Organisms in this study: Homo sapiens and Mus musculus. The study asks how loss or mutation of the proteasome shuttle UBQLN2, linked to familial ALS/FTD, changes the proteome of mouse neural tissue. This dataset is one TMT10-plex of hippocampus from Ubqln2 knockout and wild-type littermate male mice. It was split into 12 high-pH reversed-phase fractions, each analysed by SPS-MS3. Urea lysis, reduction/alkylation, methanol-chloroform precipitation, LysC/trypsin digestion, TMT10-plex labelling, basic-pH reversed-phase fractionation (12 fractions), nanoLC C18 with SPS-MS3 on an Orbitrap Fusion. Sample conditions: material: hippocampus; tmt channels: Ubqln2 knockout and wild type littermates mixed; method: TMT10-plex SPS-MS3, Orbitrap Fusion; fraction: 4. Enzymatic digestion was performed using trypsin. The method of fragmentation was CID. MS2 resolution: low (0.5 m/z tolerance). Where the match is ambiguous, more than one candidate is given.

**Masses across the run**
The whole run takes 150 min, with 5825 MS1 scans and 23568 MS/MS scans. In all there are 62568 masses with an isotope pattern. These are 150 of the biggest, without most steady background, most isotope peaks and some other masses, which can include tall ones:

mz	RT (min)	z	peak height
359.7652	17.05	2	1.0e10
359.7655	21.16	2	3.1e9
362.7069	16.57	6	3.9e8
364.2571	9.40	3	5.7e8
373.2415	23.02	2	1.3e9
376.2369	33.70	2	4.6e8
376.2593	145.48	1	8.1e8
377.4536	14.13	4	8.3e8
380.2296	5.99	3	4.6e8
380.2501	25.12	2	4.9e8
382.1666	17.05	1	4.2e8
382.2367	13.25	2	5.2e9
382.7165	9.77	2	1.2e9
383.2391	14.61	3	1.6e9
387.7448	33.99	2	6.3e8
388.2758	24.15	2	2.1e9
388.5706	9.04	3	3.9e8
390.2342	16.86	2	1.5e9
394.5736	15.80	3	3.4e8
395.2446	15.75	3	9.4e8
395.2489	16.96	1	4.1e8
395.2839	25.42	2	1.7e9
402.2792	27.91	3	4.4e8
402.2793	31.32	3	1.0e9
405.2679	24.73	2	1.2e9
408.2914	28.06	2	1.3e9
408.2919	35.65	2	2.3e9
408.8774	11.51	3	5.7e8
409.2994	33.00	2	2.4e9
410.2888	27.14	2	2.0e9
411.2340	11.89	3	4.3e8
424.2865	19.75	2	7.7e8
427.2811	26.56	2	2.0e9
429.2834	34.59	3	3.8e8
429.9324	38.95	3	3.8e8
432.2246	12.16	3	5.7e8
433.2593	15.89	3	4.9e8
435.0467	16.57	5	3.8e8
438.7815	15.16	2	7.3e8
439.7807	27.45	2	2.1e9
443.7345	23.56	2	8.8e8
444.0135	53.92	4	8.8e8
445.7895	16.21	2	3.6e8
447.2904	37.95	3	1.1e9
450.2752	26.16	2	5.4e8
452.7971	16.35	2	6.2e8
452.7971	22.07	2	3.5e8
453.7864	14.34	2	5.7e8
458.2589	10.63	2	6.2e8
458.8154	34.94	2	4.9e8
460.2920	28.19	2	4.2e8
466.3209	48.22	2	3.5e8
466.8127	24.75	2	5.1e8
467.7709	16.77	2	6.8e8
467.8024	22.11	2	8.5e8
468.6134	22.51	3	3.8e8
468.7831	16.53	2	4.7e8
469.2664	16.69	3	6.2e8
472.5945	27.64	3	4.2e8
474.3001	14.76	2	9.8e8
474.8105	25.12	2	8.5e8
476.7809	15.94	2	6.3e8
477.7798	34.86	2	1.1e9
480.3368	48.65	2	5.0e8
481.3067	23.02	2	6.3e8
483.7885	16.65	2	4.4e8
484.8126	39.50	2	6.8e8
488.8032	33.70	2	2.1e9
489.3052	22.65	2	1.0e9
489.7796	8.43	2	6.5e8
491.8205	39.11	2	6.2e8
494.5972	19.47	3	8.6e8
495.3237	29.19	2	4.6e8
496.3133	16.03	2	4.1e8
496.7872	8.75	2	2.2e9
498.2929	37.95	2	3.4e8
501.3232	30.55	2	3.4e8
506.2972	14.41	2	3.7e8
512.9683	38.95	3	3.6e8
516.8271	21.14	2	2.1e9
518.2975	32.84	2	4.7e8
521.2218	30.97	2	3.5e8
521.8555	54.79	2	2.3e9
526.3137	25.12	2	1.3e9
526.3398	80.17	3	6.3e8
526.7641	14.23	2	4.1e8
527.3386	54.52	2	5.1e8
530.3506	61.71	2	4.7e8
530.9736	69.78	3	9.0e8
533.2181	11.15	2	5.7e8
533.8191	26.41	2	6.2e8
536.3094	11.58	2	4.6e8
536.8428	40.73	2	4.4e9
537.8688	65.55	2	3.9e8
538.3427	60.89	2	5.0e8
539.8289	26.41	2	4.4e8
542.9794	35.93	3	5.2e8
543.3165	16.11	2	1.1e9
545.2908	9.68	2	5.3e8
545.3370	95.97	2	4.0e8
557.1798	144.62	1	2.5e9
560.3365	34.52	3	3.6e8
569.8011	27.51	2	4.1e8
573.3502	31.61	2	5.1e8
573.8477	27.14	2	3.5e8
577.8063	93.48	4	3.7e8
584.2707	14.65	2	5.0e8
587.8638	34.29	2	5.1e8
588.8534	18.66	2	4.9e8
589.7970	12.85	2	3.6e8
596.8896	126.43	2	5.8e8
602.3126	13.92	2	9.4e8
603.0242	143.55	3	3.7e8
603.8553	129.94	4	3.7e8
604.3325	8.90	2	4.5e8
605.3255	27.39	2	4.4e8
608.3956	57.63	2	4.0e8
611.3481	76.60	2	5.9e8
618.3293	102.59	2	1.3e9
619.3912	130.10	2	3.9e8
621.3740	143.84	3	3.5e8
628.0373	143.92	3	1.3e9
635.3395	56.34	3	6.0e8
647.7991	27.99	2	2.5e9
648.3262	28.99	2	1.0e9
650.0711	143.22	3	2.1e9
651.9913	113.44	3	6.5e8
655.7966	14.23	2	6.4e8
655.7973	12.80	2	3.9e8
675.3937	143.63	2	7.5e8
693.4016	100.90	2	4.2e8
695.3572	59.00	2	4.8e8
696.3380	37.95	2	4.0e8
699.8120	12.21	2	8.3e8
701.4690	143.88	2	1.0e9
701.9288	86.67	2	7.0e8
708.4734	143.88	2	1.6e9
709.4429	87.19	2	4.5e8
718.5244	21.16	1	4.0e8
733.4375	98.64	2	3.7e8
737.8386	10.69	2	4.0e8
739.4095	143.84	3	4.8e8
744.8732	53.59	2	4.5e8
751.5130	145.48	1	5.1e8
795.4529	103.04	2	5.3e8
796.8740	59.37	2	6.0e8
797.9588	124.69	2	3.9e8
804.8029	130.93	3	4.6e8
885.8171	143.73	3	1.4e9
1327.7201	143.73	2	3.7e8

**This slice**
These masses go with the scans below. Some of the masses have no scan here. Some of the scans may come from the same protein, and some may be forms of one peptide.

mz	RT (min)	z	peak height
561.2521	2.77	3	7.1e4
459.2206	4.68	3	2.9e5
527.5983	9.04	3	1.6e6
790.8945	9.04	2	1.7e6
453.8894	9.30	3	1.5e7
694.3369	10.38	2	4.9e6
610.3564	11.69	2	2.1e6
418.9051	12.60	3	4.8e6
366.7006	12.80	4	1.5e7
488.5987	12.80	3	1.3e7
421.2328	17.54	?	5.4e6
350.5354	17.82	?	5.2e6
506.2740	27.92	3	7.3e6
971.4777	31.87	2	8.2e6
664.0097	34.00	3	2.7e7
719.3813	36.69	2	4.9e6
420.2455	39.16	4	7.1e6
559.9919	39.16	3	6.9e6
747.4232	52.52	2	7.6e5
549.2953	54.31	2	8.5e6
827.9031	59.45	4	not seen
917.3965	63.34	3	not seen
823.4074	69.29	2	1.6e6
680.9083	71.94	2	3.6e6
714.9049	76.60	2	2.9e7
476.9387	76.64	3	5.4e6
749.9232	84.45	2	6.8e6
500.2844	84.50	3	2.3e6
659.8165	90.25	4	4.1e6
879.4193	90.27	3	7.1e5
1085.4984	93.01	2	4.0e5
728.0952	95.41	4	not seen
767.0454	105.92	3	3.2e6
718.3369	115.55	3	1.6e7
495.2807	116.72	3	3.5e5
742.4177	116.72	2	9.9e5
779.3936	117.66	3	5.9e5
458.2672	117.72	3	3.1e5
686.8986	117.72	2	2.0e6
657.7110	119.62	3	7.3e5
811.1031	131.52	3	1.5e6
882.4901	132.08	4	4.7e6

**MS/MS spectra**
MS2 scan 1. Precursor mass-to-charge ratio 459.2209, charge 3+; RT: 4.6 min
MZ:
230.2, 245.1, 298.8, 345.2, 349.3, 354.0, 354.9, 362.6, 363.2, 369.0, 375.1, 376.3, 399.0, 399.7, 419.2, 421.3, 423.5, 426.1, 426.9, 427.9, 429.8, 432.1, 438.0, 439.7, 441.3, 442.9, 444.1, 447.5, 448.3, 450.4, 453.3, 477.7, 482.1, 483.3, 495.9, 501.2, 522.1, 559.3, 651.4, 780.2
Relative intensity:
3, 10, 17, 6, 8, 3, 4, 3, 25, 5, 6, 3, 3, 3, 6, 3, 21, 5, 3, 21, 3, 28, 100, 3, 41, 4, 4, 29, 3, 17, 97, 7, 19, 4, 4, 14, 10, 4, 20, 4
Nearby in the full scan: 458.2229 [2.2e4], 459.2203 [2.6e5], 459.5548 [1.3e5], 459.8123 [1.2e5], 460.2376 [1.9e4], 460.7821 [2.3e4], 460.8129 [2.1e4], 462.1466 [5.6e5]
Peptide matches:
1. [TMT6plex]-DHNEEM[Oxidation]VTR (99%)
Identified fragments:
453.3 → prec-18(3+)
447.5 → y_7(2+)
363.2 → b_4(2+)
427.9 → b_5(2+)
482.1 → b_2
298.8 → b_3(2+)
501.2 → b_6(2+)
522.1 → y_4
345.2 → b_1
375.1 → y_3
780.2 → y_6

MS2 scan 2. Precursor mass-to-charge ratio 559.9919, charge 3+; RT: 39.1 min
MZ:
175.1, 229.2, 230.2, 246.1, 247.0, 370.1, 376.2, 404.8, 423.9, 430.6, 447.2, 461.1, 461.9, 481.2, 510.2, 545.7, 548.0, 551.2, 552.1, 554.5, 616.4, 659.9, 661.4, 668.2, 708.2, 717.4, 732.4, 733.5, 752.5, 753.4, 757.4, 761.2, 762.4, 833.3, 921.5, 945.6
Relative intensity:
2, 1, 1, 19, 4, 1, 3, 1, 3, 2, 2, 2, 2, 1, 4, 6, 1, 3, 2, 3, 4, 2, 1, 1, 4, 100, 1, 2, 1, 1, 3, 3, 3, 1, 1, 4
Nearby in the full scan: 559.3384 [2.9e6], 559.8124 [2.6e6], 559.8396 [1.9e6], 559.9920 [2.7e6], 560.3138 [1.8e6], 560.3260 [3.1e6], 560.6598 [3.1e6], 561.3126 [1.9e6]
Peptide matches:
1. [TMT6plex]-RHPSTLPVISDAR (99%)
Identified fragments:
717.4 → b_11(2+)
246.1 → y_2
616.4 → b_9(2+)
757.4 → y_7
461.1 → b_6(2+)

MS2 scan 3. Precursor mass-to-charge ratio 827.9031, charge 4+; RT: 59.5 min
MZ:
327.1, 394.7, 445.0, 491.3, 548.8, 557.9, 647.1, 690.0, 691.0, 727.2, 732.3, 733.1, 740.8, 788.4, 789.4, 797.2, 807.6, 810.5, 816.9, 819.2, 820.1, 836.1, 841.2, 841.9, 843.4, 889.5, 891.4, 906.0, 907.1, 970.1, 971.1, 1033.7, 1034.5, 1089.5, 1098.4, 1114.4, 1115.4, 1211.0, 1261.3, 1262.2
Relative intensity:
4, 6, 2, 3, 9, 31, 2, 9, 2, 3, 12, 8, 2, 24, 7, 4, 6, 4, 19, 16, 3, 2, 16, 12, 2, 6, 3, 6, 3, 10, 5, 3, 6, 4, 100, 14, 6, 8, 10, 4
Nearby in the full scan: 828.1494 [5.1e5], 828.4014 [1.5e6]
Peptide matches:
1. [TMT6plex]-MQVDQEEPHTEEQQQQPQTPAEN[Deamidated]K[TMT6plex] (90%)
Identified fragments:
1098.4 → b_16(2+)
557.9 → y_8(2+)
788.4 → y_5
1114.4 → y_8
970.1 → b_14(2+)
1261.3 → b_19(2+)
789.4 → y_5+i
889.5 → y_6
906.0 → b_13(2+)
394.7 → y_5(2+)
1115.4 → y_8+i
1089.5 → b_7
491.3 → y_2

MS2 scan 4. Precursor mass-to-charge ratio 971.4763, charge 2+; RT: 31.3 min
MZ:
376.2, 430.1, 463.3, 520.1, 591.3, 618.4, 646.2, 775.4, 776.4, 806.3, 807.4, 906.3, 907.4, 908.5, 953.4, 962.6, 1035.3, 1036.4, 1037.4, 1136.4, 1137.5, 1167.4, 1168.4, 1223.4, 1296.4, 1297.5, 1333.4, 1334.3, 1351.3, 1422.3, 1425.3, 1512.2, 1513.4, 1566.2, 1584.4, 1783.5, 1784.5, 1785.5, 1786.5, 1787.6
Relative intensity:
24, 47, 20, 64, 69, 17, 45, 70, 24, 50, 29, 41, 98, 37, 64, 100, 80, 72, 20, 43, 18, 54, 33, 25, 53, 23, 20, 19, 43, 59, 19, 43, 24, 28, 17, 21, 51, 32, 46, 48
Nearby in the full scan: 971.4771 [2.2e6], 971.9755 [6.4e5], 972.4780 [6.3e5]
Peptide matches:
1. [TMT6plex]-AESEEMETSQAGSK[TMT6plex] (99%)
Identified fragments:
962.6 → prec-18(2+)
907.4 → y_7
1035.3 → b_7
1036.4 → y_8
775.4 → b_5
591.3 → y_4
520.1 → y_3
1422.3 → b_11
1167.4 → y_9
1296.4 → y_10
806.3 → y_6
430.1 → b_2
646.2 → b_4
1512.2 → y_12
1136.4 → b_8
1351.3 → b_10
906.3 → b_6
908.5 → y_7+i
1168.4 → y_9+i
807.4 → y_6+i
1223.4 → b_9
776.4 → b_5+i
1513.4 → y_12+i
376.2 → y_1
1297.5 → y_10+i
1333.4 → b_10-18
1037.4 → y_8+i
463.3 → y_2
1425.3 → y_11
1334.3 → b_10-18+i
1137.5 → b_8+i
618.4 → a_4

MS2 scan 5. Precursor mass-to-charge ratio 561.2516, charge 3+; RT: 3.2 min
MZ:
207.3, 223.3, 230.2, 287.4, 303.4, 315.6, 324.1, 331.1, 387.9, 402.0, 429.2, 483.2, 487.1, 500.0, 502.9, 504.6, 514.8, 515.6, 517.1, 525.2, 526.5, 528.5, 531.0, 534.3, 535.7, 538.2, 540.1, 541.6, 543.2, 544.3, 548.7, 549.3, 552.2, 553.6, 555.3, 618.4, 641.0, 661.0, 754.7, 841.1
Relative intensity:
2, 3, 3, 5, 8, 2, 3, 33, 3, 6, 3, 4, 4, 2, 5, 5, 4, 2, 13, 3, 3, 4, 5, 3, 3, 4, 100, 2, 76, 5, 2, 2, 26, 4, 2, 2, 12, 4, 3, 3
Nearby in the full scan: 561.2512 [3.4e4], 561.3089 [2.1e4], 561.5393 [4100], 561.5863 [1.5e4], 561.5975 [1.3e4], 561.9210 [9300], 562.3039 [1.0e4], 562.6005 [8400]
Peptide matches:
1. [TMT6plex]-GDM[Oxidation]EQNDSDNRR (55%)
Identified fragments:
543.2 → y_4-17
331.1 → y_2
641.0 → y_10(2+)
402.0 → b_2
544.3 → y_4-17+i
549.3 → b_3

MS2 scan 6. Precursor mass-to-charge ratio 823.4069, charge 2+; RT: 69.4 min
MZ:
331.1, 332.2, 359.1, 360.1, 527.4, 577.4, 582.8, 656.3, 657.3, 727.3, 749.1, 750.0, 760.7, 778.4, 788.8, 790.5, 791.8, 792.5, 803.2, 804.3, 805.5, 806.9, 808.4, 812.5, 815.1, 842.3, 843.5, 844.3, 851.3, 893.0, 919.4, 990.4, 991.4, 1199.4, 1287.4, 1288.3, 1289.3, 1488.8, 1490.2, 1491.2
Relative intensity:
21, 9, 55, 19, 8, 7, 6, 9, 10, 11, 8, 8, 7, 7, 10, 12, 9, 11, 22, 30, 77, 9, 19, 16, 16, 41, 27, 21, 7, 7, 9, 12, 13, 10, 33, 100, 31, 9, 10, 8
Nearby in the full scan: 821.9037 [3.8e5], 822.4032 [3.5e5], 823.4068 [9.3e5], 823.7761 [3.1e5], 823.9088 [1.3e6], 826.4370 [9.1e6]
Peptide matches:
1. [TMT6plex]-EPAEADINELC[Carbamidomethyl]R (99%)
Identified fragments:
359.1 → b_1
842.3 → b_6
1287.4 → y_11
804.3 → y_6
843.5 → b_6+i
331.1 → a_1
360.1 → b_1+i
815.1 → prec-17(2+)
990.4 → y_8
727.3 → b_5
656.3 → b_4
919.4 → y_7
527.4 → b_3

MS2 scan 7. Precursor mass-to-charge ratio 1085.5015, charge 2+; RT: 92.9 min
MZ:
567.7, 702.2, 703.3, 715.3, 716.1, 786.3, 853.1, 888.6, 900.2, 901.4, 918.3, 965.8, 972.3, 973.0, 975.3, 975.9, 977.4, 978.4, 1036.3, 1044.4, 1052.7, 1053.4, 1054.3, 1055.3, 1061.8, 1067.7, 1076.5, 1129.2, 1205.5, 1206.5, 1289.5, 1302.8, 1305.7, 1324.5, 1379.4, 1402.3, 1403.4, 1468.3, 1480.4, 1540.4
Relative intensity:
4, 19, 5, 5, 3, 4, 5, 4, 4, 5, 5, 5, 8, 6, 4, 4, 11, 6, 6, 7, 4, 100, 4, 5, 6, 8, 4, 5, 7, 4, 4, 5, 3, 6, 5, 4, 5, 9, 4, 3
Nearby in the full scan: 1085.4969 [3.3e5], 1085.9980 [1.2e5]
Peptide matches:
1. [TMT6plex]-VQEEFDIDM[Oxidation]DAPETER selected as M+1 (55%)
2. [TMT6plex]-DAASQSC[Carbamidomethyl]C[Carbamidomethyl]PTC[Carbamidomethyl]TRLGTR (20%)
Different peptides fit this precursor.
Identified fragments (best match):
702.2 → y_6
977.4 → b_6
1205.5 → b_8
978.4 → b_6+i
1324.5 → a_9
715.3 → b_4
703.3 → y_6+i
1206.5 → b_8+i
1289.5 → y_11-18

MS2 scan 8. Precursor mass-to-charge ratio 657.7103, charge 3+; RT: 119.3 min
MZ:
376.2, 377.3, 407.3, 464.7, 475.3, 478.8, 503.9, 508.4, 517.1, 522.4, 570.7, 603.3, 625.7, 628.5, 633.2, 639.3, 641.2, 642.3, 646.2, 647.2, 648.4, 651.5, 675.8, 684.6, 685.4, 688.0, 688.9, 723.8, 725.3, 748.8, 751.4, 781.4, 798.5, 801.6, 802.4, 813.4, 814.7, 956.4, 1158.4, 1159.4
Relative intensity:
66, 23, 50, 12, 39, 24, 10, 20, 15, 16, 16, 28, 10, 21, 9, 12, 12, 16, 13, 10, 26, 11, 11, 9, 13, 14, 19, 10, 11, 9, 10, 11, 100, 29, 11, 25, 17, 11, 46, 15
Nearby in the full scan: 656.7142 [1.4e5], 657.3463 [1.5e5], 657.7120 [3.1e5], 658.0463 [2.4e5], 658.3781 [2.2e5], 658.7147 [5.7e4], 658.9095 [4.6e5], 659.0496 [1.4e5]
Peptide matches:
1. [TMT6plex]-TSVGDGPLSDPIQVK[TMT6plex] (99%)
Identified fragments:
798.5 → b_14(2+)
376.2 → y_1
407.3 → y_5(2+)
1158.4 → b_10
475.3 → y_2
603.3 → y_3
813.4 → y_5
478.8 → b_8(2+)
377.3 → y_1+i
628.5 → b_11(2+)
508.4 → y_7(2+)
522.4 → b_9(2+)
642.3 → y_10(2+)
570.7 → b_10-18(2+)
1159.4 → b_10+i
517.1 → b_3
464.7 → y_6(2+)
675.8 → b_12-18(2+)
956.4 → b_8
748.8 → b_13(2+)

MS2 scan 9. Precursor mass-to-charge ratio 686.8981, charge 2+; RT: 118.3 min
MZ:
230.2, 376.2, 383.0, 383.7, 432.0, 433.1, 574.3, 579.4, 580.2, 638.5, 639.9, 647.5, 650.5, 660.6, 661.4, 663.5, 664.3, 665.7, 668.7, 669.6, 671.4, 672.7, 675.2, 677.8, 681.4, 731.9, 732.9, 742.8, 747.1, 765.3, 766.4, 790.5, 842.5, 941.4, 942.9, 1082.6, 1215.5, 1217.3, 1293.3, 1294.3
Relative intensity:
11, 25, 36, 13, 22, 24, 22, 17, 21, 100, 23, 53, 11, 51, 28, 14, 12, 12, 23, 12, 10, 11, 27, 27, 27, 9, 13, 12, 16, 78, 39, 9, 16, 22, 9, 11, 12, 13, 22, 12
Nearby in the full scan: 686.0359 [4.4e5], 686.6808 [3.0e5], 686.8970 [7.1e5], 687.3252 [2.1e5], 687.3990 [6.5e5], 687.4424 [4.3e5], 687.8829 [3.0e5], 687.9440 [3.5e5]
Peptide matches:
1. [TMT6plex]-SDFITFGK[TMT6plex] (99%)
Identified fragments:
681.4 → y_4
677.8 → prec-18(2+)
376.2 → y_1
433.1 → y_2
941.4 → y_6
432.0 → b_2
580.2 → y_3
579.4 → b_3
664.3 → y_4-17 or a_4

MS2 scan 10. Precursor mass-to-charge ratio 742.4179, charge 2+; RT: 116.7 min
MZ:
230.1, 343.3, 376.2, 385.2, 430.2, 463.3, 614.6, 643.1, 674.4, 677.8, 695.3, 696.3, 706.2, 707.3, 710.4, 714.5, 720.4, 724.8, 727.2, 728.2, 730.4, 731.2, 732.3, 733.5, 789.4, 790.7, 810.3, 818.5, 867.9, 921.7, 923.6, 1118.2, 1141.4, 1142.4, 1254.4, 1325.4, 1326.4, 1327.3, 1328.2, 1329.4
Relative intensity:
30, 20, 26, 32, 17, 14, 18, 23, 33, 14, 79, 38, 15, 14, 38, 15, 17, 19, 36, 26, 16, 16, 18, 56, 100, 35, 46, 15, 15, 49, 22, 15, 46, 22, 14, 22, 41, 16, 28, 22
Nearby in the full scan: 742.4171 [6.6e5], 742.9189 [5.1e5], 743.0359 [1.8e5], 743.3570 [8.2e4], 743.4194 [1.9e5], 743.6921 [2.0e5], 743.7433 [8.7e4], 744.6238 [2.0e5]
Peptide matches:
1. [TMT6plex]-LSMIN[Deamidated]TMSK[TMT6plex] (99%)
Identified fragments:
789.4 → b_5
695.3 → y_4
733.5 → prec-18(2+)
1141.4 → y_8
810.3 → y_5
696.3 → y_4+i
674.4 → b_4
376.2 → y_1
923.6 → y_6
1142.4 → y_8+i
343.3 → b_1
430.2 → b_2
463.3 → y_2

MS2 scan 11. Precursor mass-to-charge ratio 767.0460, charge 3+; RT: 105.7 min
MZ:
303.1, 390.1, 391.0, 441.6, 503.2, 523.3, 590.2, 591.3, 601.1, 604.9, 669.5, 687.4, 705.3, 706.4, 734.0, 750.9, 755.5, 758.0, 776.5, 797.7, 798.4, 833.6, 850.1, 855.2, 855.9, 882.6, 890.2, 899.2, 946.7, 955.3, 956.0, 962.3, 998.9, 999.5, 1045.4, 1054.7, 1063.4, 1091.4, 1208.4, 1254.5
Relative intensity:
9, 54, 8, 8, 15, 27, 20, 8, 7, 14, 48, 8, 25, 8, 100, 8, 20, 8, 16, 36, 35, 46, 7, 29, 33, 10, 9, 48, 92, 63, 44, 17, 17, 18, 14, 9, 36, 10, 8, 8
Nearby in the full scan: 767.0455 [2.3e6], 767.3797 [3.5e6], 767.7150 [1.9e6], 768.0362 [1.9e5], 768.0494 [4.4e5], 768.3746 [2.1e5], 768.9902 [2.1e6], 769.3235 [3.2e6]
Peptide matches:
1. [TMT6plex]-HSFPALYYEEGADSLSQR (99%)
Identified fragments:
734.0 → b_10(2+)
946.7 → b_15-18(2+)
955.3 → b_15(2+)
390.1 → y_3
669.5 → b_9(2+)
899.2 → b_14(2+)
833.6 → y_8
1063.4 → b_17(2+)
797.7 → b_12(2+)
855.2 → b_13(2+)
523.3 → b_7(2+)
705.3 → y_6
590.2 → y_5
962.3 → y_9
998.9 → b_16(2+)
776.5 → y_7
503.2 → y_4
604.9 → b_8(2+)
1045.4 → b_7
882.6 → b_6
1091.4 → y_10
303.1 → y_2
890.2 → b_14-18(2+)
441.6 → b_6(2+)
591.3 → y_5+i
1208.4 → b_8
1254.5 → y_11
391.0 → y_3+i
706.4 → y_6+i
687.4 → y_6-18
850.1 → y_15(2+)
601.1 → b_3

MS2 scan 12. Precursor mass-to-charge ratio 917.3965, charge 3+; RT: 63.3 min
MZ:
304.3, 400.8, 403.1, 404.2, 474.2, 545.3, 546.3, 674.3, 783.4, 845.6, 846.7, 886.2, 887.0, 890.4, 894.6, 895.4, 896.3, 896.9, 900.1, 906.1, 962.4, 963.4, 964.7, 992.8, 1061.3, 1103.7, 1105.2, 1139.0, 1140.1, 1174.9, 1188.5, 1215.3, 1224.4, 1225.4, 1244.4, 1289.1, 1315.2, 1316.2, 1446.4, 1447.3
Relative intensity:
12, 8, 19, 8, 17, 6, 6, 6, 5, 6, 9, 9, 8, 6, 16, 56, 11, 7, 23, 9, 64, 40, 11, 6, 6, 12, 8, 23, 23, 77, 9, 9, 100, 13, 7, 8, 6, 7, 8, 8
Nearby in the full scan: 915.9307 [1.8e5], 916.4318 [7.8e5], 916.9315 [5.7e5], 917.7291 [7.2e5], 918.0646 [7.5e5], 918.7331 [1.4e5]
Peptide matches:
1. [TMT6plex]-C[Carbamidomethyl]LGGGC[Carbamidomethyl]GAPEEENEEEEEAAVER (90%)
Identified fragments:
1224.4 → b_21(2+)
1174.9 → b_20(2+)
962.4 → b_8
895.4 → y_15(2+)
963.4 → b_8+i
1139.0 → b_19(2+)
403.1 → y_3
474.2 → y_4
1103.7 → b_18(2+)
304.3 → y_2
886.2 → y_15-17(2+) or y_15-18(2+)
1188.5 → b_10
846.7 → y_14(2+)
1447.3 → b_12+i
1446.4 → b_12
1061.3 → y_9
545.3 → y_5

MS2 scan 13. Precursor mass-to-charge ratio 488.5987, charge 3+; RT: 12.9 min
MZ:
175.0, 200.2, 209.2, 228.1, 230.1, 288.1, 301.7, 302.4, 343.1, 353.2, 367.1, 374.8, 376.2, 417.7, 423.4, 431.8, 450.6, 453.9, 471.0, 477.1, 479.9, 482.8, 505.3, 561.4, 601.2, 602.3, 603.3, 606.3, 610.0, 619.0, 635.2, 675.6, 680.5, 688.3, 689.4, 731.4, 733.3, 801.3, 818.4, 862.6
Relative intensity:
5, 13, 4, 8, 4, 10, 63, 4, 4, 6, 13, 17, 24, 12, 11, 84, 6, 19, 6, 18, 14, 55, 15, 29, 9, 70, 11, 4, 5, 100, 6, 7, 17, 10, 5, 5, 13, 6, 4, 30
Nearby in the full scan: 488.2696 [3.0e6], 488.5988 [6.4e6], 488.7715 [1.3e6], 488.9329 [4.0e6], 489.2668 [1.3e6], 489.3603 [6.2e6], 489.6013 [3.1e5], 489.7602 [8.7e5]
Peptide matches:
1. NLDRPHEPEK[TMT6plex] (99%)
Identified fragments:
619.0 → y_8(2+)
431.8 → b_7(2+)
602.3 → y_3
301.7 → y_3(2+)
482.8 → prec-18(3+)
561.4 → y_7(2+)
376.2 → y_1
374.8 → y_7(3+)
505.3 → y_2
733.3 → b_6
200.2 → a_2
367.1 → b_6(2+)
603.3 → y_3+i
288.1 → b_7(3+)
228.1 → b_2
731.4 → y_4
610.0 → y_8-18(2+)
343.1 → b_3

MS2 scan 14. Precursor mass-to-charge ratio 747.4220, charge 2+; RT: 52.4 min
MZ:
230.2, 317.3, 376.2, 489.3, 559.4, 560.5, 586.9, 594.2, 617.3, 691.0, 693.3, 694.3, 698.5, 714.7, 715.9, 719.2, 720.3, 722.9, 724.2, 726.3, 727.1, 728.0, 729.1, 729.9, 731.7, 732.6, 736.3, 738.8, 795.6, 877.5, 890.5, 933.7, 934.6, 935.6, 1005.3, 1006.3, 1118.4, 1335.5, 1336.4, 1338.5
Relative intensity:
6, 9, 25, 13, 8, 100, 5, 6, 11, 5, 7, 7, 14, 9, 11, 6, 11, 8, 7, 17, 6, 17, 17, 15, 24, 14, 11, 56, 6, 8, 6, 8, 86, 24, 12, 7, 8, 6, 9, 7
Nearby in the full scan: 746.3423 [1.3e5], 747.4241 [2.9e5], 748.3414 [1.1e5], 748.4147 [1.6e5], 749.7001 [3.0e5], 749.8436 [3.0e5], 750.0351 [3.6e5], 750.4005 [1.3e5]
Peptide matches:
1. [TMT6plex]-SQDGPYQIK[TMT6plex] (99%)
Identified fragments:
560.5 → b_3
934.6 → y_6
738.8 → prec-18(2+)
376.2 → y_1
935.6 → y_6+i
489.3 → y_2
1005.3 → b_7
617.3 → b_4 or y_3
317.3 → b_1
1118.4 → b_8
1006.3 → b_7+i

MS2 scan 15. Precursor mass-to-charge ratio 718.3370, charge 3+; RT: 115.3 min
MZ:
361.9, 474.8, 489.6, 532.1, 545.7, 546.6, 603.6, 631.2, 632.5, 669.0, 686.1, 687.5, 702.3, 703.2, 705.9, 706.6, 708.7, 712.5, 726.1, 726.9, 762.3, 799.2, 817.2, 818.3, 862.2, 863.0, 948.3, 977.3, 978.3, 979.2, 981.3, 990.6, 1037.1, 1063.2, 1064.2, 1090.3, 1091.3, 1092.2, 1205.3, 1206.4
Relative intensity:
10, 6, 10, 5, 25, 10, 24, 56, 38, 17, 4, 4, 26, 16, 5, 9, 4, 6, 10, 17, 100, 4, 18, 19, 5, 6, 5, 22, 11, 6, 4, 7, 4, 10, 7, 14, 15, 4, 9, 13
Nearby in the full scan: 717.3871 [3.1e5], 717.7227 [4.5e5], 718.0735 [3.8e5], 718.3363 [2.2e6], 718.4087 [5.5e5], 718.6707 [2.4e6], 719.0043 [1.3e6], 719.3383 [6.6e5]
Peptide matches:
1. [TMT6plex]-VQEEFDIDMDAPETER (90%)
Identified fragments:
762.3 → b_11(2+)
631.2 → y_5
702.3 → y_6
545.7 → b_7(2+)
603.6 → b_8(2+)
977.3 → b_6
817.2 → y_7
669.0 → b_9(2+)
1090.3 → b_7
978.3 → b_6+i
1063.2 → y_9
726.1 → b_10(2+)
1205.3 → b_8
1064.2 → y_9+i
474.8 → y_8(2+)
532.1 → y_9(2+)
948.3 → y_8
862.2 → b_5
799.2 → y_7-18

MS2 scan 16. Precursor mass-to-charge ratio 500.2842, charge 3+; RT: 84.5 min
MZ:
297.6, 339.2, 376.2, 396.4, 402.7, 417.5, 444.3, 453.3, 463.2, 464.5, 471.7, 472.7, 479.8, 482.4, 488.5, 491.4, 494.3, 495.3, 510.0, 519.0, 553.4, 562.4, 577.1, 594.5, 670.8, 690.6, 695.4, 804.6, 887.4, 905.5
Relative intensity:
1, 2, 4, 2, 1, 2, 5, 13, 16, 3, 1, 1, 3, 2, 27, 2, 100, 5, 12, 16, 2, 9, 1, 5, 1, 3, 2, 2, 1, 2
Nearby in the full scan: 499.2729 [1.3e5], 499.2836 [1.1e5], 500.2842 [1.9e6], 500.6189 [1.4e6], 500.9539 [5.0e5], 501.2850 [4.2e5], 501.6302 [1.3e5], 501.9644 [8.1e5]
Relative to scan 10, the neutral mass is about 15.01 Da heavier. The peaks in common include scan 10's y_1, y_2 and y_4. Shifted by that mass: scan 10's b_5 to 804.6.
Peptide matches:
1. [TMT6plex]-LSM[Oxidation]INTMSK[TMT6plex] (99%)
Identified fragments:
494.3 → prec-18(3+)
519.0 → b_7(2+)
463.2 → y_2
510.0 → b_7-18(2+)
562.4 → b_8(2+)
444.3 → b_6-18(2+)
594.5 → y_3
376.2 → y_1
690.6 → b_4
339.2 → y_4-18(2+)
804.6 → b_5
905.5 → b_6
553.4 → b_8-18(2+)
695.4 → y_4

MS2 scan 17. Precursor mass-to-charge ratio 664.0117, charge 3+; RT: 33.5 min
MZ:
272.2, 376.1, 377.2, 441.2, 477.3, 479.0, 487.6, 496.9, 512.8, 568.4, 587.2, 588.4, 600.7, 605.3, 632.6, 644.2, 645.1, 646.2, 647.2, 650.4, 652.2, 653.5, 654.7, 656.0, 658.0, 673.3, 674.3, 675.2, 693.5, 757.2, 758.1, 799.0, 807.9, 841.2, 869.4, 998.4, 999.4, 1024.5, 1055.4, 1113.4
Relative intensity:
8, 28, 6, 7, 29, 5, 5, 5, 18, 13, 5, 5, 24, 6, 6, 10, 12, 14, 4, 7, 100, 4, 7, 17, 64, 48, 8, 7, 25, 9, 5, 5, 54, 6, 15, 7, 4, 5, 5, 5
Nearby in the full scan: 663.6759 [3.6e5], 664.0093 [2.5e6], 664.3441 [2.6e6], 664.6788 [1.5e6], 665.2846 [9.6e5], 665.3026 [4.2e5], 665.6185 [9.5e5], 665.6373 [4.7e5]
Peptide matches:
1. [TMT6plex]-EDAGAPVEDSQGQTK[TMT6plex] (99%)
Identified fragments:
658.0 → prec-18(3+)
807.9 → b_14(2+)
673.3 → b_5
477.3 → y_2
376.1 → y_1
693.5 → b_12(2+)
600.7 → b_10(2+)
656.0 → b_11-18(2+)
869.4 → b_7
757.2 → b_13(2+)
674.3 → b_5+i
650.4 → y_10-18(2+)
998.4 → b_8
605.3 → y_3
377.2 → y_1+i
799.0 → b_14-18(2+)
1113.4 → b_9
496.9 → y_7(2+)
999.4 → b_8+i

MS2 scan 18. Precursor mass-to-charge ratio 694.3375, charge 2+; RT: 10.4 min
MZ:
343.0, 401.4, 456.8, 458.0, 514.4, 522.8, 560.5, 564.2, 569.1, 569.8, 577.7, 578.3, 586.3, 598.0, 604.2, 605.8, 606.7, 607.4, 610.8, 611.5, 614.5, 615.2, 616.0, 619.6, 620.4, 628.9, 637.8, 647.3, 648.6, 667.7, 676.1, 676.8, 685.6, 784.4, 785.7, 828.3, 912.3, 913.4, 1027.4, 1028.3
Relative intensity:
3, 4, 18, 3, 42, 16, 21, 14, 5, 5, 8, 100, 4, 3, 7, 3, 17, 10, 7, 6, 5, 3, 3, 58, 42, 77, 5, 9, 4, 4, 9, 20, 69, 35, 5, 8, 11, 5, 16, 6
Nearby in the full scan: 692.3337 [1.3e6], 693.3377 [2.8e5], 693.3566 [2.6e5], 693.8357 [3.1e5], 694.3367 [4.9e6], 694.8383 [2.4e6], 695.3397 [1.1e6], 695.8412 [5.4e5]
Peptide matches:
1. [TMT6plex]-SGGESHQDQTL (99%)
Identified fragments:
578.3 → b_9(2+)
628.9 → b_10(2+)
685.6 → prec-18(2+)
514.4 → b_8(2+)
784.4 → b_6
560.5 → b_4
456.8 → b_7(2+)
1027.4 → b_8
912.3 → b_7
647.3 → b_5
828.3 → y_7
604.2 → y_5
1028.3 → b_8+i
913.4 → b_7+i
586.3 → y_5-18

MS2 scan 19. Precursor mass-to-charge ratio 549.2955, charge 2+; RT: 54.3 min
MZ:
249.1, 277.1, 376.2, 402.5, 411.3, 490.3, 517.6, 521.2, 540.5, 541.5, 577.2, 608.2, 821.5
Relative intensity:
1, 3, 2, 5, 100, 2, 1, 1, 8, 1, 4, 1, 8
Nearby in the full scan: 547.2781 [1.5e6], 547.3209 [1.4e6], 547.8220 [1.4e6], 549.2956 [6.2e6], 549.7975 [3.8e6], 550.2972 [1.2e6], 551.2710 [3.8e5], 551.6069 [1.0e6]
Peptide matches:
1. FEPFSNK[TMT6plex] (98%)
Identified fragments:
411.3 → y_5(2+)
540.5 → prec-18(2+)
821.5 → y_5
577.2 → y_3
277.1 → b_2
490.3 → y_2
376.2 → y_1
249.1 → a_2
608.2 → b_5
521.2 → b_4

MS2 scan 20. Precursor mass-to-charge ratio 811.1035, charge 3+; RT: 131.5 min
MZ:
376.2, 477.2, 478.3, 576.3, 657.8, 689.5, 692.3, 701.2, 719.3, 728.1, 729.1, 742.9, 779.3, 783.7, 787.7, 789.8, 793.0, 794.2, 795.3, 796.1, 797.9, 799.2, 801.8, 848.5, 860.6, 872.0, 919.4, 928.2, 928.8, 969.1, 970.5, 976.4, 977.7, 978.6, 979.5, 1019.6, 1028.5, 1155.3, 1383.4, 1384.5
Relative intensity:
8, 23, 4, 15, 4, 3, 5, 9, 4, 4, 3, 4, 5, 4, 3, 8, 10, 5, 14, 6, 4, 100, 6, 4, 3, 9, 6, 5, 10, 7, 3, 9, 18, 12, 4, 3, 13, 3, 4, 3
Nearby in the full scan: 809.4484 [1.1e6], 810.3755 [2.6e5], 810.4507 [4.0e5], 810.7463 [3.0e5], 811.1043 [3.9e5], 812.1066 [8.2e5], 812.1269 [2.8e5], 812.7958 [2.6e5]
Peptide matches:
1. [TMT6plex]-DAATIM[Oxidation]QPYFTSNGLVTK[TMT6plex] (99%)
Identified fragments:
477.2 → y_2
977.7 → b_16(2+)
576.3 → y_3
1028.5 → b_17(2+)
928.8 → b_15(2+)
701.2 → b_5
976.4 → b_7
872.0 → b_14(2+)
376.2 → y_1
919.4 → b_15-18(2+)
692.3 → b_10(2+)
742.9 → b_11(2+)
478.3 → y_2+i
1383.4 → b_10
719.3 → y_11-18(2+)
689.5 → y_4
1019.6 → b_17-18(2+)
1384.5 → b_10+i

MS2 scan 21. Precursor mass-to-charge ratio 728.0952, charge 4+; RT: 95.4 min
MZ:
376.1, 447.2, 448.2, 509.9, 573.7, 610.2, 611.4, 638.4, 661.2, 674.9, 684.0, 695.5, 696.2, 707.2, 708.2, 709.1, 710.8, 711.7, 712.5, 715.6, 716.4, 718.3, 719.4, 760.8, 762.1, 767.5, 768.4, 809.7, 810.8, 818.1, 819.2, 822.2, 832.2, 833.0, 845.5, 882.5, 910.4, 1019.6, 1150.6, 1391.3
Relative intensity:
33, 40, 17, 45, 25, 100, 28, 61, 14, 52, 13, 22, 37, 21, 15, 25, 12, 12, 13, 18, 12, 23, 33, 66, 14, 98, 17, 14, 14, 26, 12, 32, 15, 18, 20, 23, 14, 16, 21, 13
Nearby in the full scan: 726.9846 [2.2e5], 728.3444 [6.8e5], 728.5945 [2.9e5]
Peptide matches:
1. [TMT6plex]-EPTM[Oxidation]QWQEDPEPEDENVYAK[TMT6plex] (90%)
Identified fragments:
610.2 → y_3
760.8 → y_11(2+)
638.4 → b_8(2+)
509.9 → b_6(2+)
447.2 → y_2
376.1 → y_1
611.4 → y_3+i
818.1 → y_12(2+)
709.1 → y_4
573.7 → b_7(2+)
882.5 → y_13(2+)
1150.6 → b_17(2+)
448.2 → y_2+i
832.2 → b_5

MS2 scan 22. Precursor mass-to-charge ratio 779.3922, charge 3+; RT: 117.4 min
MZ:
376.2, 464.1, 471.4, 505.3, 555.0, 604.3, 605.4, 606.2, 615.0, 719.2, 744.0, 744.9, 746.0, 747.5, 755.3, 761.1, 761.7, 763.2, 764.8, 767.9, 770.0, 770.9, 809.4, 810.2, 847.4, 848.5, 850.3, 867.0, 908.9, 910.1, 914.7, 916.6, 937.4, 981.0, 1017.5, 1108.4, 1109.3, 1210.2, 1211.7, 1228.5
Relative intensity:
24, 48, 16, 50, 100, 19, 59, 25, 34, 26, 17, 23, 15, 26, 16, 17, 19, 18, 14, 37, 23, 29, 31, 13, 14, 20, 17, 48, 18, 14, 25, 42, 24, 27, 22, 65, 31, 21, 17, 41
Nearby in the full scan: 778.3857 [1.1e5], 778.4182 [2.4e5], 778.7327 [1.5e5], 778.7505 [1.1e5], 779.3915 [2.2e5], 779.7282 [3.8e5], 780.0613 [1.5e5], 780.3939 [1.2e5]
Peptide matches:
1. [TMT6plex]-LQHDMSWTPYEDVEK[TMT6plex] (99%)
Identified fragments:
555.0 → y_7(2+)
1108.4 → y_7
605.4 → y_8(2+)
505.3 → y_2
867.0 → b_12(2+)
916.6 → b_13(2+)
1228.5 → b_8
615.0 → b_8(2+)
809.4 → b_11(2+)
1109.3 → y_7+i
981.0 → b_14(2+)
719.2 → y_4
376.2 → y_1
744.9 → b_10(2+)
848.5 → y_5
604.3 → y_3
471.4 → b_2 or b_6(2+)

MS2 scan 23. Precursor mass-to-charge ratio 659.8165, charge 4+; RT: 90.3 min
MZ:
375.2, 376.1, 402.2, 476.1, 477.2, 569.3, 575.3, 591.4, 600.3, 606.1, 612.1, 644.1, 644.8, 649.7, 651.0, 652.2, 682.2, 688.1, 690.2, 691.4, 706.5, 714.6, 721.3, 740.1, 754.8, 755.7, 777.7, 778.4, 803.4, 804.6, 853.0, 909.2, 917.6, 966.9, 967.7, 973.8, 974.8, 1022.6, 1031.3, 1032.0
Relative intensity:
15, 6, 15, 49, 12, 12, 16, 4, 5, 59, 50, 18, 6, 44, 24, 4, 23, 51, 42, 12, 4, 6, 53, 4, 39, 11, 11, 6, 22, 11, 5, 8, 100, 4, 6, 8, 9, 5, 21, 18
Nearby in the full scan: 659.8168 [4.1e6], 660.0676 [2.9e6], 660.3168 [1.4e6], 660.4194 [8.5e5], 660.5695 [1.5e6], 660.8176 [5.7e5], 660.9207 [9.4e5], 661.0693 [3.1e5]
Peptide matches:
1. [TMT6plex]-NSC[Carbamidomethyl]IVC[Carbamidomethyl]NMGHSNTEIDVTSLR (99%)
Identified fragments:
917.6 → y_16(2+) or b_14(2+)
612.1 → y_16(3+)
476.1 → y_4
690.2 → y_6
803.4 → y_7 or b_5
1031.3 → b_16(2+)
575.3 → y_5
402.2 → y_7(2+) or b_5(2+)
375.2 → y_3
691.4 → y_6+i
477.2 → y_4+i
973.8 → b_15(2+)
853.0 → b_13(2+)
966.9 → y_17(2+)

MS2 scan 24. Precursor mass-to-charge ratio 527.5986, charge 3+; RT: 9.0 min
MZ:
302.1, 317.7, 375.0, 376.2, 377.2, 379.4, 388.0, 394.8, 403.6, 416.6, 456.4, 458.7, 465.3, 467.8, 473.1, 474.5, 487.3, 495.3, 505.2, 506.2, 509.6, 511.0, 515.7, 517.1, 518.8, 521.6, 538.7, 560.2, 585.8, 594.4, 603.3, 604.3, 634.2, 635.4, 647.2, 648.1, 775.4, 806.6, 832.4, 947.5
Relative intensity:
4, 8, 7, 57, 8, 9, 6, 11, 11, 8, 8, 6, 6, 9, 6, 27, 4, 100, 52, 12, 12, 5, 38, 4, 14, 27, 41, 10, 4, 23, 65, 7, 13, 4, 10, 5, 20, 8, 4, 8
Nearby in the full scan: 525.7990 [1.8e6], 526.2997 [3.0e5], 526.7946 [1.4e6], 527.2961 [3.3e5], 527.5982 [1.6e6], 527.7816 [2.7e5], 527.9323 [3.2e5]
Peptide matches:
1. [TMT6plex]-DQSSQGDEEK[TMT6plex] (99%)
Identified fragments:
603.3 → b_9(2+)
376.2 → y_1
505.2 → y_2
538.7 → b_8(2+)
474.5 → b_7(2+)
521.6 → prec-18(3+)
594.4 → b_9-18(2+)
775.4 → b_5
634.2 → y_3
506.2 → y_2+i
403.6 → y_5(2+)
394.8 → y_5-18(2+)
560.2 → b_3
647.2 → b_4
467.8 → y_6(2+)
379.4 → b_5-18(2+)
317.7 → y_3(2+)
416.6 → b_6(2+)
947.5 → b_7
377.2 → y_1+i
375.0 → y_4(2+)
465.3 → b_7-18(2+)
458.7 → y_6-18(2+)
473.1 → b_2
648.1 → b_4+i
635.4 → y_3+i
487.3 → y_2-18
832.4 → b_6

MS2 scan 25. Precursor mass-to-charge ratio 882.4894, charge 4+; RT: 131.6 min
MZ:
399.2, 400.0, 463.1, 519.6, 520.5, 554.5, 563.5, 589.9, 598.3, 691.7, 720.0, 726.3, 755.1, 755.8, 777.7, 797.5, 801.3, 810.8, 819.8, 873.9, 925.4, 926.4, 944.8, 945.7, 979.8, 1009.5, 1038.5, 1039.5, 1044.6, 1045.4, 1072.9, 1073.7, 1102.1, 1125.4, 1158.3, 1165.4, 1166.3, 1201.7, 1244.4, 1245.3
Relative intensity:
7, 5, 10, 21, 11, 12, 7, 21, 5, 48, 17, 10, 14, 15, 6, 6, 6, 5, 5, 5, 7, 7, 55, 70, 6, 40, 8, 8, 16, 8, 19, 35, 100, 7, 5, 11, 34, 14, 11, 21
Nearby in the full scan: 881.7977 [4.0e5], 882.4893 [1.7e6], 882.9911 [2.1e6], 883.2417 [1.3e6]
Peptide matches:
1. [TMT6plex]-ILAAQAQLSAQGGAQ[Deamidated]PSVEAPAPPRPTATQLTR (20%)
2. [TMT6plex]-ILAAQAQLSAQGGAQPSVEAPAPPRPTATQ[Deamidated]LTR (10%)
3. [TMT6plex]-ILAAQAQLSAQGGAQPSVEAPAPPRPTATQLTR selected as M+1 (5%)
Identified fragments (best match):
1102.1 → y_22(2+)
944.8 → y_18(2+)
1009.5 → y_19(2+)
1073.7 → y_21(2+)
1166.3 → y_23(2+)
1245.3 → y_25(2+)
720.0 → b_13(2+)
1201.7 → y_24(2+)
726.3 → b_5
1038.5 → b_8
925.4 → b_7
797.5 → b_6

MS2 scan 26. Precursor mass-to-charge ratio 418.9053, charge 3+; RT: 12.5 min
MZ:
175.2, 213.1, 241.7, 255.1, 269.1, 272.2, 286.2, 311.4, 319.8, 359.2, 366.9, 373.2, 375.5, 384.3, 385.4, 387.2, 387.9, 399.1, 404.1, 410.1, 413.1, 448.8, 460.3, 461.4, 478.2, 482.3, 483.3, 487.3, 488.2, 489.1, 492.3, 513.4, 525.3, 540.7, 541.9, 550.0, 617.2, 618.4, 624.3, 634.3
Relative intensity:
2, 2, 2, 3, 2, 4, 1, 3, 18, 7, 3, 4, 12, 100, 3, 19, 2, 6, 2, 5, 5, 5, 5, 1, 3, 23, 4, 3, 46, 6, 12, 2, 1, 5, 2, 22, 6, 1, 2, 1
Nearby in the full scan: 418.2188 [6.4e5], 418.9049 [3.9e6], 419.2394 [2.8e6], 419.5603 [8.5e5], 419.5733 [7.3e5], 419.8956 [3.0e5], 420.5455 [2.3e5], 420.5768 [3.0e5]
Peptide matches:
1. [TMT6plex]-EEERPLPR (99%)
Identified fragments:
384.3 → y_6(2+)
488.2 → b_2
482.3 → y_4
387.2 → b_4(2+)
319.8 → y_5(2+)
375.5 → y_6-18(2+)
492.3 → b_6(2+)
359.2 → b_1
489.1 → b_2+i
617.2 → b_3
540.7 → b_7(2+)
448.8 → y_7(2+)
460.3 → a_2
272.2 → y_2
255.1 → y_2-17
175.2 → y_1
618.4 → b_3+i

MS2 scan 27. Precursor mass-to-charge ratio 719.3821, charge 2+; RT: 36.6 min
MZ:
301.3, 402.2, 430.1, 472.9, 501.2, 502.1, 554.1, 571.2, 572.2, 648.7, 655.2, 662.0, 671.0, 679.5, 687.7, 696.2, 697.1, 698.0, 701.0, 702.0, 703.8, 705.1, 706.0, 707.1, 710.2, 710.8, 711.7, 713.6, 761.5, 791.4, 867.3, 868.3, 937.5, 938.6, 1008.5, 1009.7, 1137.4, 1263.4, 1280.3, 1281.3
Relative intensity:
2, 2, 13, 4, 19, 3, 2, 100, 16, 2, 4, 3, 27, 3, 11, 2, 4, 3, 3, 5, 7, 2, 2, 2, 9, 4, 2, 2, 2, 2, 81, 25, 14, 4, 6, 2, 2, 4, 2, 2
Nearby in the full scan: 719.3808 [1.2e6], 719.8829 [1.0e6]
Peptide matches:
1. [TMT6plex]-AEAPGPDPVAER (99%)
Identified fragments:
571.2 → y_5
867.3 → b_7
868.3 → b_7+i
501.2 → b_3
572.2 → y_5+i
937.5 → y_9
430.1 → b_2
710.2 → prec-18(2+)
1008.5 → y_10
655.2 → b_5
1263.4 → b_11
938.6 → y_9+i
502.1 → b_3+i
1009.7 → y_10+i
301.3 → b_1
402.2 → a_2
554.1 → y_5-17

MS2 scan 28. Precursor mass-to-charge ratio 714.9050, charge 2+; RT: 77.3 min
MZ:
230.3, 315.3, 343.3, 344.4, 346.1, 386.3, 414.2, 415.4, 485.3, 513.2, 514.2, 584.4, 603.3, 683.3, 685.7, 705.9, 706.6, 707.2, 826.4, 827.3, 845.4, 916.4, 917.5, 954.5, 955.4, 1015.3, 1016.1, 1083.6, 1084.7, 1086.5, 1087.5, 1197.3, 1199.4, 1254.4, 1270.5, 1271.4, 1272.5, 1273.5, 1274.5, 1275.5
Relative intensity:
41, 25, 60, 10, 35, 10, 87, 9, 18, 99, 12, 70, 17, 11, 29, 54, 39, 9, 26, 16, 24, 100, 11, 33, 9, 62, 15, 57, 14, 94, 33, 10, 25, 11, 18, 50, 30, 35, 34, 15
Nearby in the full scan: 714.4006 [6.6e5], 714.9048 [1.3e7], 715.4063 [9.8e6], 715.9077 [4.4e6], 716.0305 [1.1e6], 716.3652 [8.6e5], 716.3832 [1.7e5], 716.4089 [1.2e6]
Peptide matches:
1. [TMT6plex]-LAVAELQENGR (99%)
Identified fragments:
916.4 → y_8
513.2 → b_3
1086.5 → y_10
414.2 → b_2
584.4 → b_4
1015.3 → y_9
343.3 → b_1
1083.6 → b_8
705.9 → prec-18(2+)
346.1 → y_3
1087.5 → y_10+i
954.5 → b_7
826.4 → b_6
315.3 → a_1
845.4 → y_7
485.3 → a_3
603.3 → y_5
827.3 → b_6+i
1016.1 → y_9+i
1084.7 → b_8+i
514.2 → b_3+i
1254.4 → b_10
917.5 → y_8+i
386.3 → a_2
415.4 → b_2+i
955.4 → b_7+i

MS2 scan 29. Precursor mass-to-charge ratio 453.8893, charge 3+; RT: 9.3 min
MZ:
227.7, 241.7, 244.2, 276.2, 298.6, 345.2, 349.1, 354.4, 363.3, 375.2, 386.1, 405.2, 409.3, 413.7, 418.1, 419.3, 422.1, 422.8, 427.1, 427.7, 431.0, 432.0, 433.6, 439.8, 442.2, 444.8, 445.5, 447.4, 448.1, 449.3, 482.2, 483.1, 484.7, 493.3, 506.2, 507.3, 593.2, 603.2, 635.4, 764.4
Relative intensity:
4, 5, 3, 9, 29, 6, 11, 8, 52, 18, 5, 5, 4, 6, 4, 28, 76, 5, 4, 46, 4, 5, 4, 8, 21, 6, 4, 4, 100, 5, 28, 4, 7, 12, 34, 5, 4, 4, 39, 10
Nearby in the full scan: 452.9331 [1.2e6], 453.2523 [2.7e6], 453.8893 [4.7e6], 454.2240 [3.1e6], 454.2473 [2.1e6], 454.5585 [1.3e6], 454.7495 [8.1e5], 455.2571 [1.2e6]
Compared with scan 1, this peptide measures about 15.99 Da lighter. The peaks in common include that scan's b_1, b_2, b_3(2+), b_4(2+), b_5(2+) and y_3. Moved by the same mass, divided by the ion's charge: that scan's b_6(2+) to 493.3, y_4 to 506.2, y_6 to 764.4, y_7(2+) to 439.8.
Peptide matches:
1. [TMT6plex]-DHNEEMVTR (99%)
Identified fragments:
448.1 → prec-18(3+)
363.3 → b_4(2+)
427.7 → b_5(2+)
635.4 → y_5
506.2 → y_4
298.6 → b_3(2+)
482.2 → b_2
375.2 → y_3
493.3 → b_6(2+)
764.4 → y_6
276.2 → y_2
354.4 → b_4-18(2+)
439.8 → y_7(2+)
345.2 → b_1
241.7 → b_2(2+)
507.3 → y_4+i
483.1 → b_2+i
593.2 → b_8(2+)

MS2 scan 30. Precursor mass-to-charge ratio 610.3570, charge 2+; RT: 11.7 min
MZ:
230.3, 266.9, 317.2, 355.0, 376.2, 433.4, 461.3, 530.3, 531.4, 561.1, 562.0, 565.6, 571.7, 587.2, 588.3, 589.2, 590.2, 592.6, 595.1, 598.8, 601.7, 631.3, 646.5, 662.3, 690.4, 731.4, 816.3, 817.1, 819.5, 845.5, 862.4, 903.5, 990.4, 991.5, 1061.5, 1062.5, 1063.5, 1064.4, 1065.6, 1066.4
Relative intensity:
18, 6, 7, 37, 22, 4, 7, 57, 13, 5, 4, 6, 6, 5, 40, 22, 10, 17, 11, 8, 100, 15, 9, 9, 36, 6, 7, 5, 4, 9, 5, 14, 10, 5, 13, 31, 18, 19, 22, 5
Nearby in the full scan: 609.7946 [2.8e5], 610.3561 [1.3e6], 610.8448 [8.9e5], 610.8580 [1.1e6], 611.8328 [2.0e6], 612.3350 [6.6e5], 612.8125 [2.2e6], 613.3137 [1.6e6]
Peptide matches:
1. [TMT6plex]-SSGQTPGK[TMT6plex] (99%)
Identified fragments:
601.7 → prec-18(2+)
530.3 → y_3
690.4 → b_5
376.2 → y_1 or a_2
631.3 → y_4
903.5 → y_7
531.4 → y_3+i
662.3 → a_5
461.3 → b_3
317.2 → b_1

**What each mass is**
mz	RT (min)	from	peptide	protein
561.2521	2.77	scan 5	[TMT6plex]-GDM[Oxidation]EQNDSDNRR (uncertain)	G3bp2, if the peptide is right
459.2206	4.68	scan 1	[TMT6plex]-DHNEEM[Oxidation]VTR	Chgb
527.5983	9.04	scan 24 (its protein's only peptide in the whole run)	[TMT6plex]-DQSSQGDEEK[TMT6plex]	Kank4 (rests on one peptide)
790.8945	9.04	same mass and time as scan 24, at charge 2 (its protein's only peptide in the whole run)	[TMT6plex]-DQSSQGDEEK[TMT6plex]	Kank4 (rests on one peptide)
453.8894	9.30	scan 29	[TMT6plex]-DHNEEMVTR	Chgb
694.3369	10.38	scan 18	[TMT6plex]-SGGESHQDQTL	Arpp21
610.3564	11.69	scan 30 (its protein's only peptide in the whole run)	[TMT6plex]-SSGQTPGK[TMT6plex]	Slc9a9 (rests on one peptide)
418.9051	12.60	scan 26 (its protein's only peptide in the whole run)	[TMT6plex]-EEERPLPR	Kcna3 (rests on one peptide)
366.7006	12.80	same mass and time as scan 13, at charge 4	NLDRPHEPEK[TMT6plex]	Wasf1
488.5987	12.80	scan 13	NLDRPHEPEK[TMT6plex]	Wasf1
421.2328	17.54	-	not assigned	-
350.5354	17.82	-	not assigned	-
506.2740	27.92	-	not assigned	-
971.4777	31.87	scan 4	[TMT6plex]-AESEEMETSQAGSK[TMT6plex]	Hspa4
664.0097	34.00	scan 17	[TMT6plex]-EDAGAPVEDSQGQTK[TMT6plex]	Chgb
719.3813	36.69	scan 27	[TMT6plex]-AEAPGPDPVAER	Ano8
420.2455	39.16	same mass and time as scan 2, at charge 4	[TMT6plex]-RHPSTLPVISDAR	Wasf1
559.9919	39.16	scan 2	[TMT6plex]-RHPSTLPVISDAR	Wasf1
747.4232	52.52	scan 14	[TMT6plex]-SQDGPYQIK[TMT6plex]	Ptprs
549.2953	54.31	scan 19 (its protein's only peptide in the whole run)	FEPFSNK[TMT6plex]	Calr (rests on one peptide)
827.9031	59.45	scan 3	[TMT6plex]-MQVDQEEPHTEEQQQQPQTPAEN[Deamidated]K[TMT6plex]	Hspa4
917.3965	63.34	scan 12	[TMT6plex]-C[Carbamidomethyl]LGGGC[Carbamidomethyl]GAPEEENEEEEEAAVER	Ano8
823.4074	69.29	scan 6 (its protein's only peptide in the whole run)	[TMT6plex]-EPAEADINELC[Carbamidomethyl]R	Bloc1s2 (rests on one peptide)
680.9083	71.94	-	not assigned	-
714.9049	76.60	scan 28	[TMT6plex]-LAVAELQENGR	Pgm2l1
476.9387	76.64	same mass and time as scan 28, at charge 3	[TMT6plex]-LAVAELQENGR	Pgm2l1
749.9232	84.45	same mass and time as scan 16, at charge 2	[TMT6plex]-LSM[Oxidation]INTMSK[TMT6plex]	Sh3gl2
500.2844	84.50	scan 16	[TMT6plex]-LSM[Oxidation]INTMSK[TMT6plex]	Sh3gl2
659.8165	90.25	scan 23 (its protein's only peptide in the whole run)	[TMT6plex]-NSC[Carbamidomethyl]IVC[Carbamidomethyl]NMGHSNTEIDVTSLR	Ahcyl1 (rests on one peptide)
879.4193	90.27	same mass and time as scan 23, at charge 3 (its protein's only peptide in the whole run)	[TMT6plex]-NSC[Carbamidomethyl]IVC[Carbamidomethyl]NMGHSNTEIDVTSLR	Ahcyl1 (rests on one peptide)
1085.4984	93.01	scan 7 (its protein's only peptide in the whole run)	[TMT6plex]-VQEEFDIDM[Oxidation]DAPETER selected as M+1 (uncertain)	Pcp4, if the peptide is right (rests on one peptide)
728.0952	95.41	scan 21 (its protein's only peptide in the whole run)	[TMT6plex]-EPTM[Oxidation]QWQEDPEPEDENVYAK[TMT6plex]	Ndufb11 (rests on one peptide)
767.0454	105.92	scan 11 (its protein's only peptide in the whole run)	[TMT6plex]-HSFPALYYEEGADSLSQR	Elfn2 (rests on one peptide)
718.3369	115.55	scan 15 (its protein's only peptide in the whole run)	[TMT6plex]-VQEEFDIDMDAPETER	Pcp4 (rests on one peptide)
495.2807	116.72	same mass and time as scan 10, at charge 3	[TMT6plex]-LSMIN[Deamidated]TMSK[TMT6plex]	Sh3gl2
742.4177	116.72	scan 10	[TMT6plex]-LSMIN[Deamidated]TMSK[TMT6plex]	Sh3gl2
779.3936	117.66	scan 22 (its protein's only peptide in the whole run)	[TMT6plex]-LQHDMSWTPYEDVEK[TMT6plex]	Uncharacterized protein C1orf50 homolog (Q5EBG8) (rests on one peptide)
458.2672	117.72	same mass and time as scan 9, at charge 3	[TMT6plex]-SDFITFGK[TMT6plex]	PCDHA13 (or a close relative)
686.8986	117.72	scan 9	[TMT6plex]-SDFITFGK[TMT6plex]	PCDHA13 (or a close relative)
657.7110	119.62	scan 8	[TMT6plex]-TSVGDGPLSDPIQVK[TMT6plex]	Ptprs
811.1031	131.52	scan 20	[TMT6plex]-DAATIM[Oxidation]QPYFTSNGLVTK[TMT6plex]	Dync1h1
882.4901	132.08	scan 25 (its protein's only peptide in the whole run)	[TMT6plex]-ILAAQAQLSAQGGAQ[Deamidated]PSVEAPAPPRPTATQLTR (only a guess)	Slc25a22, if the peptide is right (rests on one peptide)

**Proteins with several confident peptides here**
- Scans 1, 17 and 29: 2 peptides of Secretogranin-1 (Chgb, P16014). These scans cover residues 27-35 and 102-116 of its 677 residues.
- Scans 2 and 13: 2 peptides of Actin-binding protein WASF1 (Wasf1, Q8R5H6). These scans cover residues 183-192 and 486-498 of its 559 residues.
- Scans 3 and 4: 2 peptides of Heat shock 70 kDa protein 4 (Hspa4, Q61316). These scans cover residues 522-559 of its 841 residues.
- Scans 8 and 14: 2 peptides of Receptor-type tyrosine-protein phosphatase S (Ptprs, B0V2N1). These scans cover residues 358-366 and 492-506 of its 1907 residues.
- Scans 12 and 27: 2 peptides of Anoctamin-8 (Ano8, Q6PB70). These scans cover residues 541-563 and 927-938 of its 1060 residues.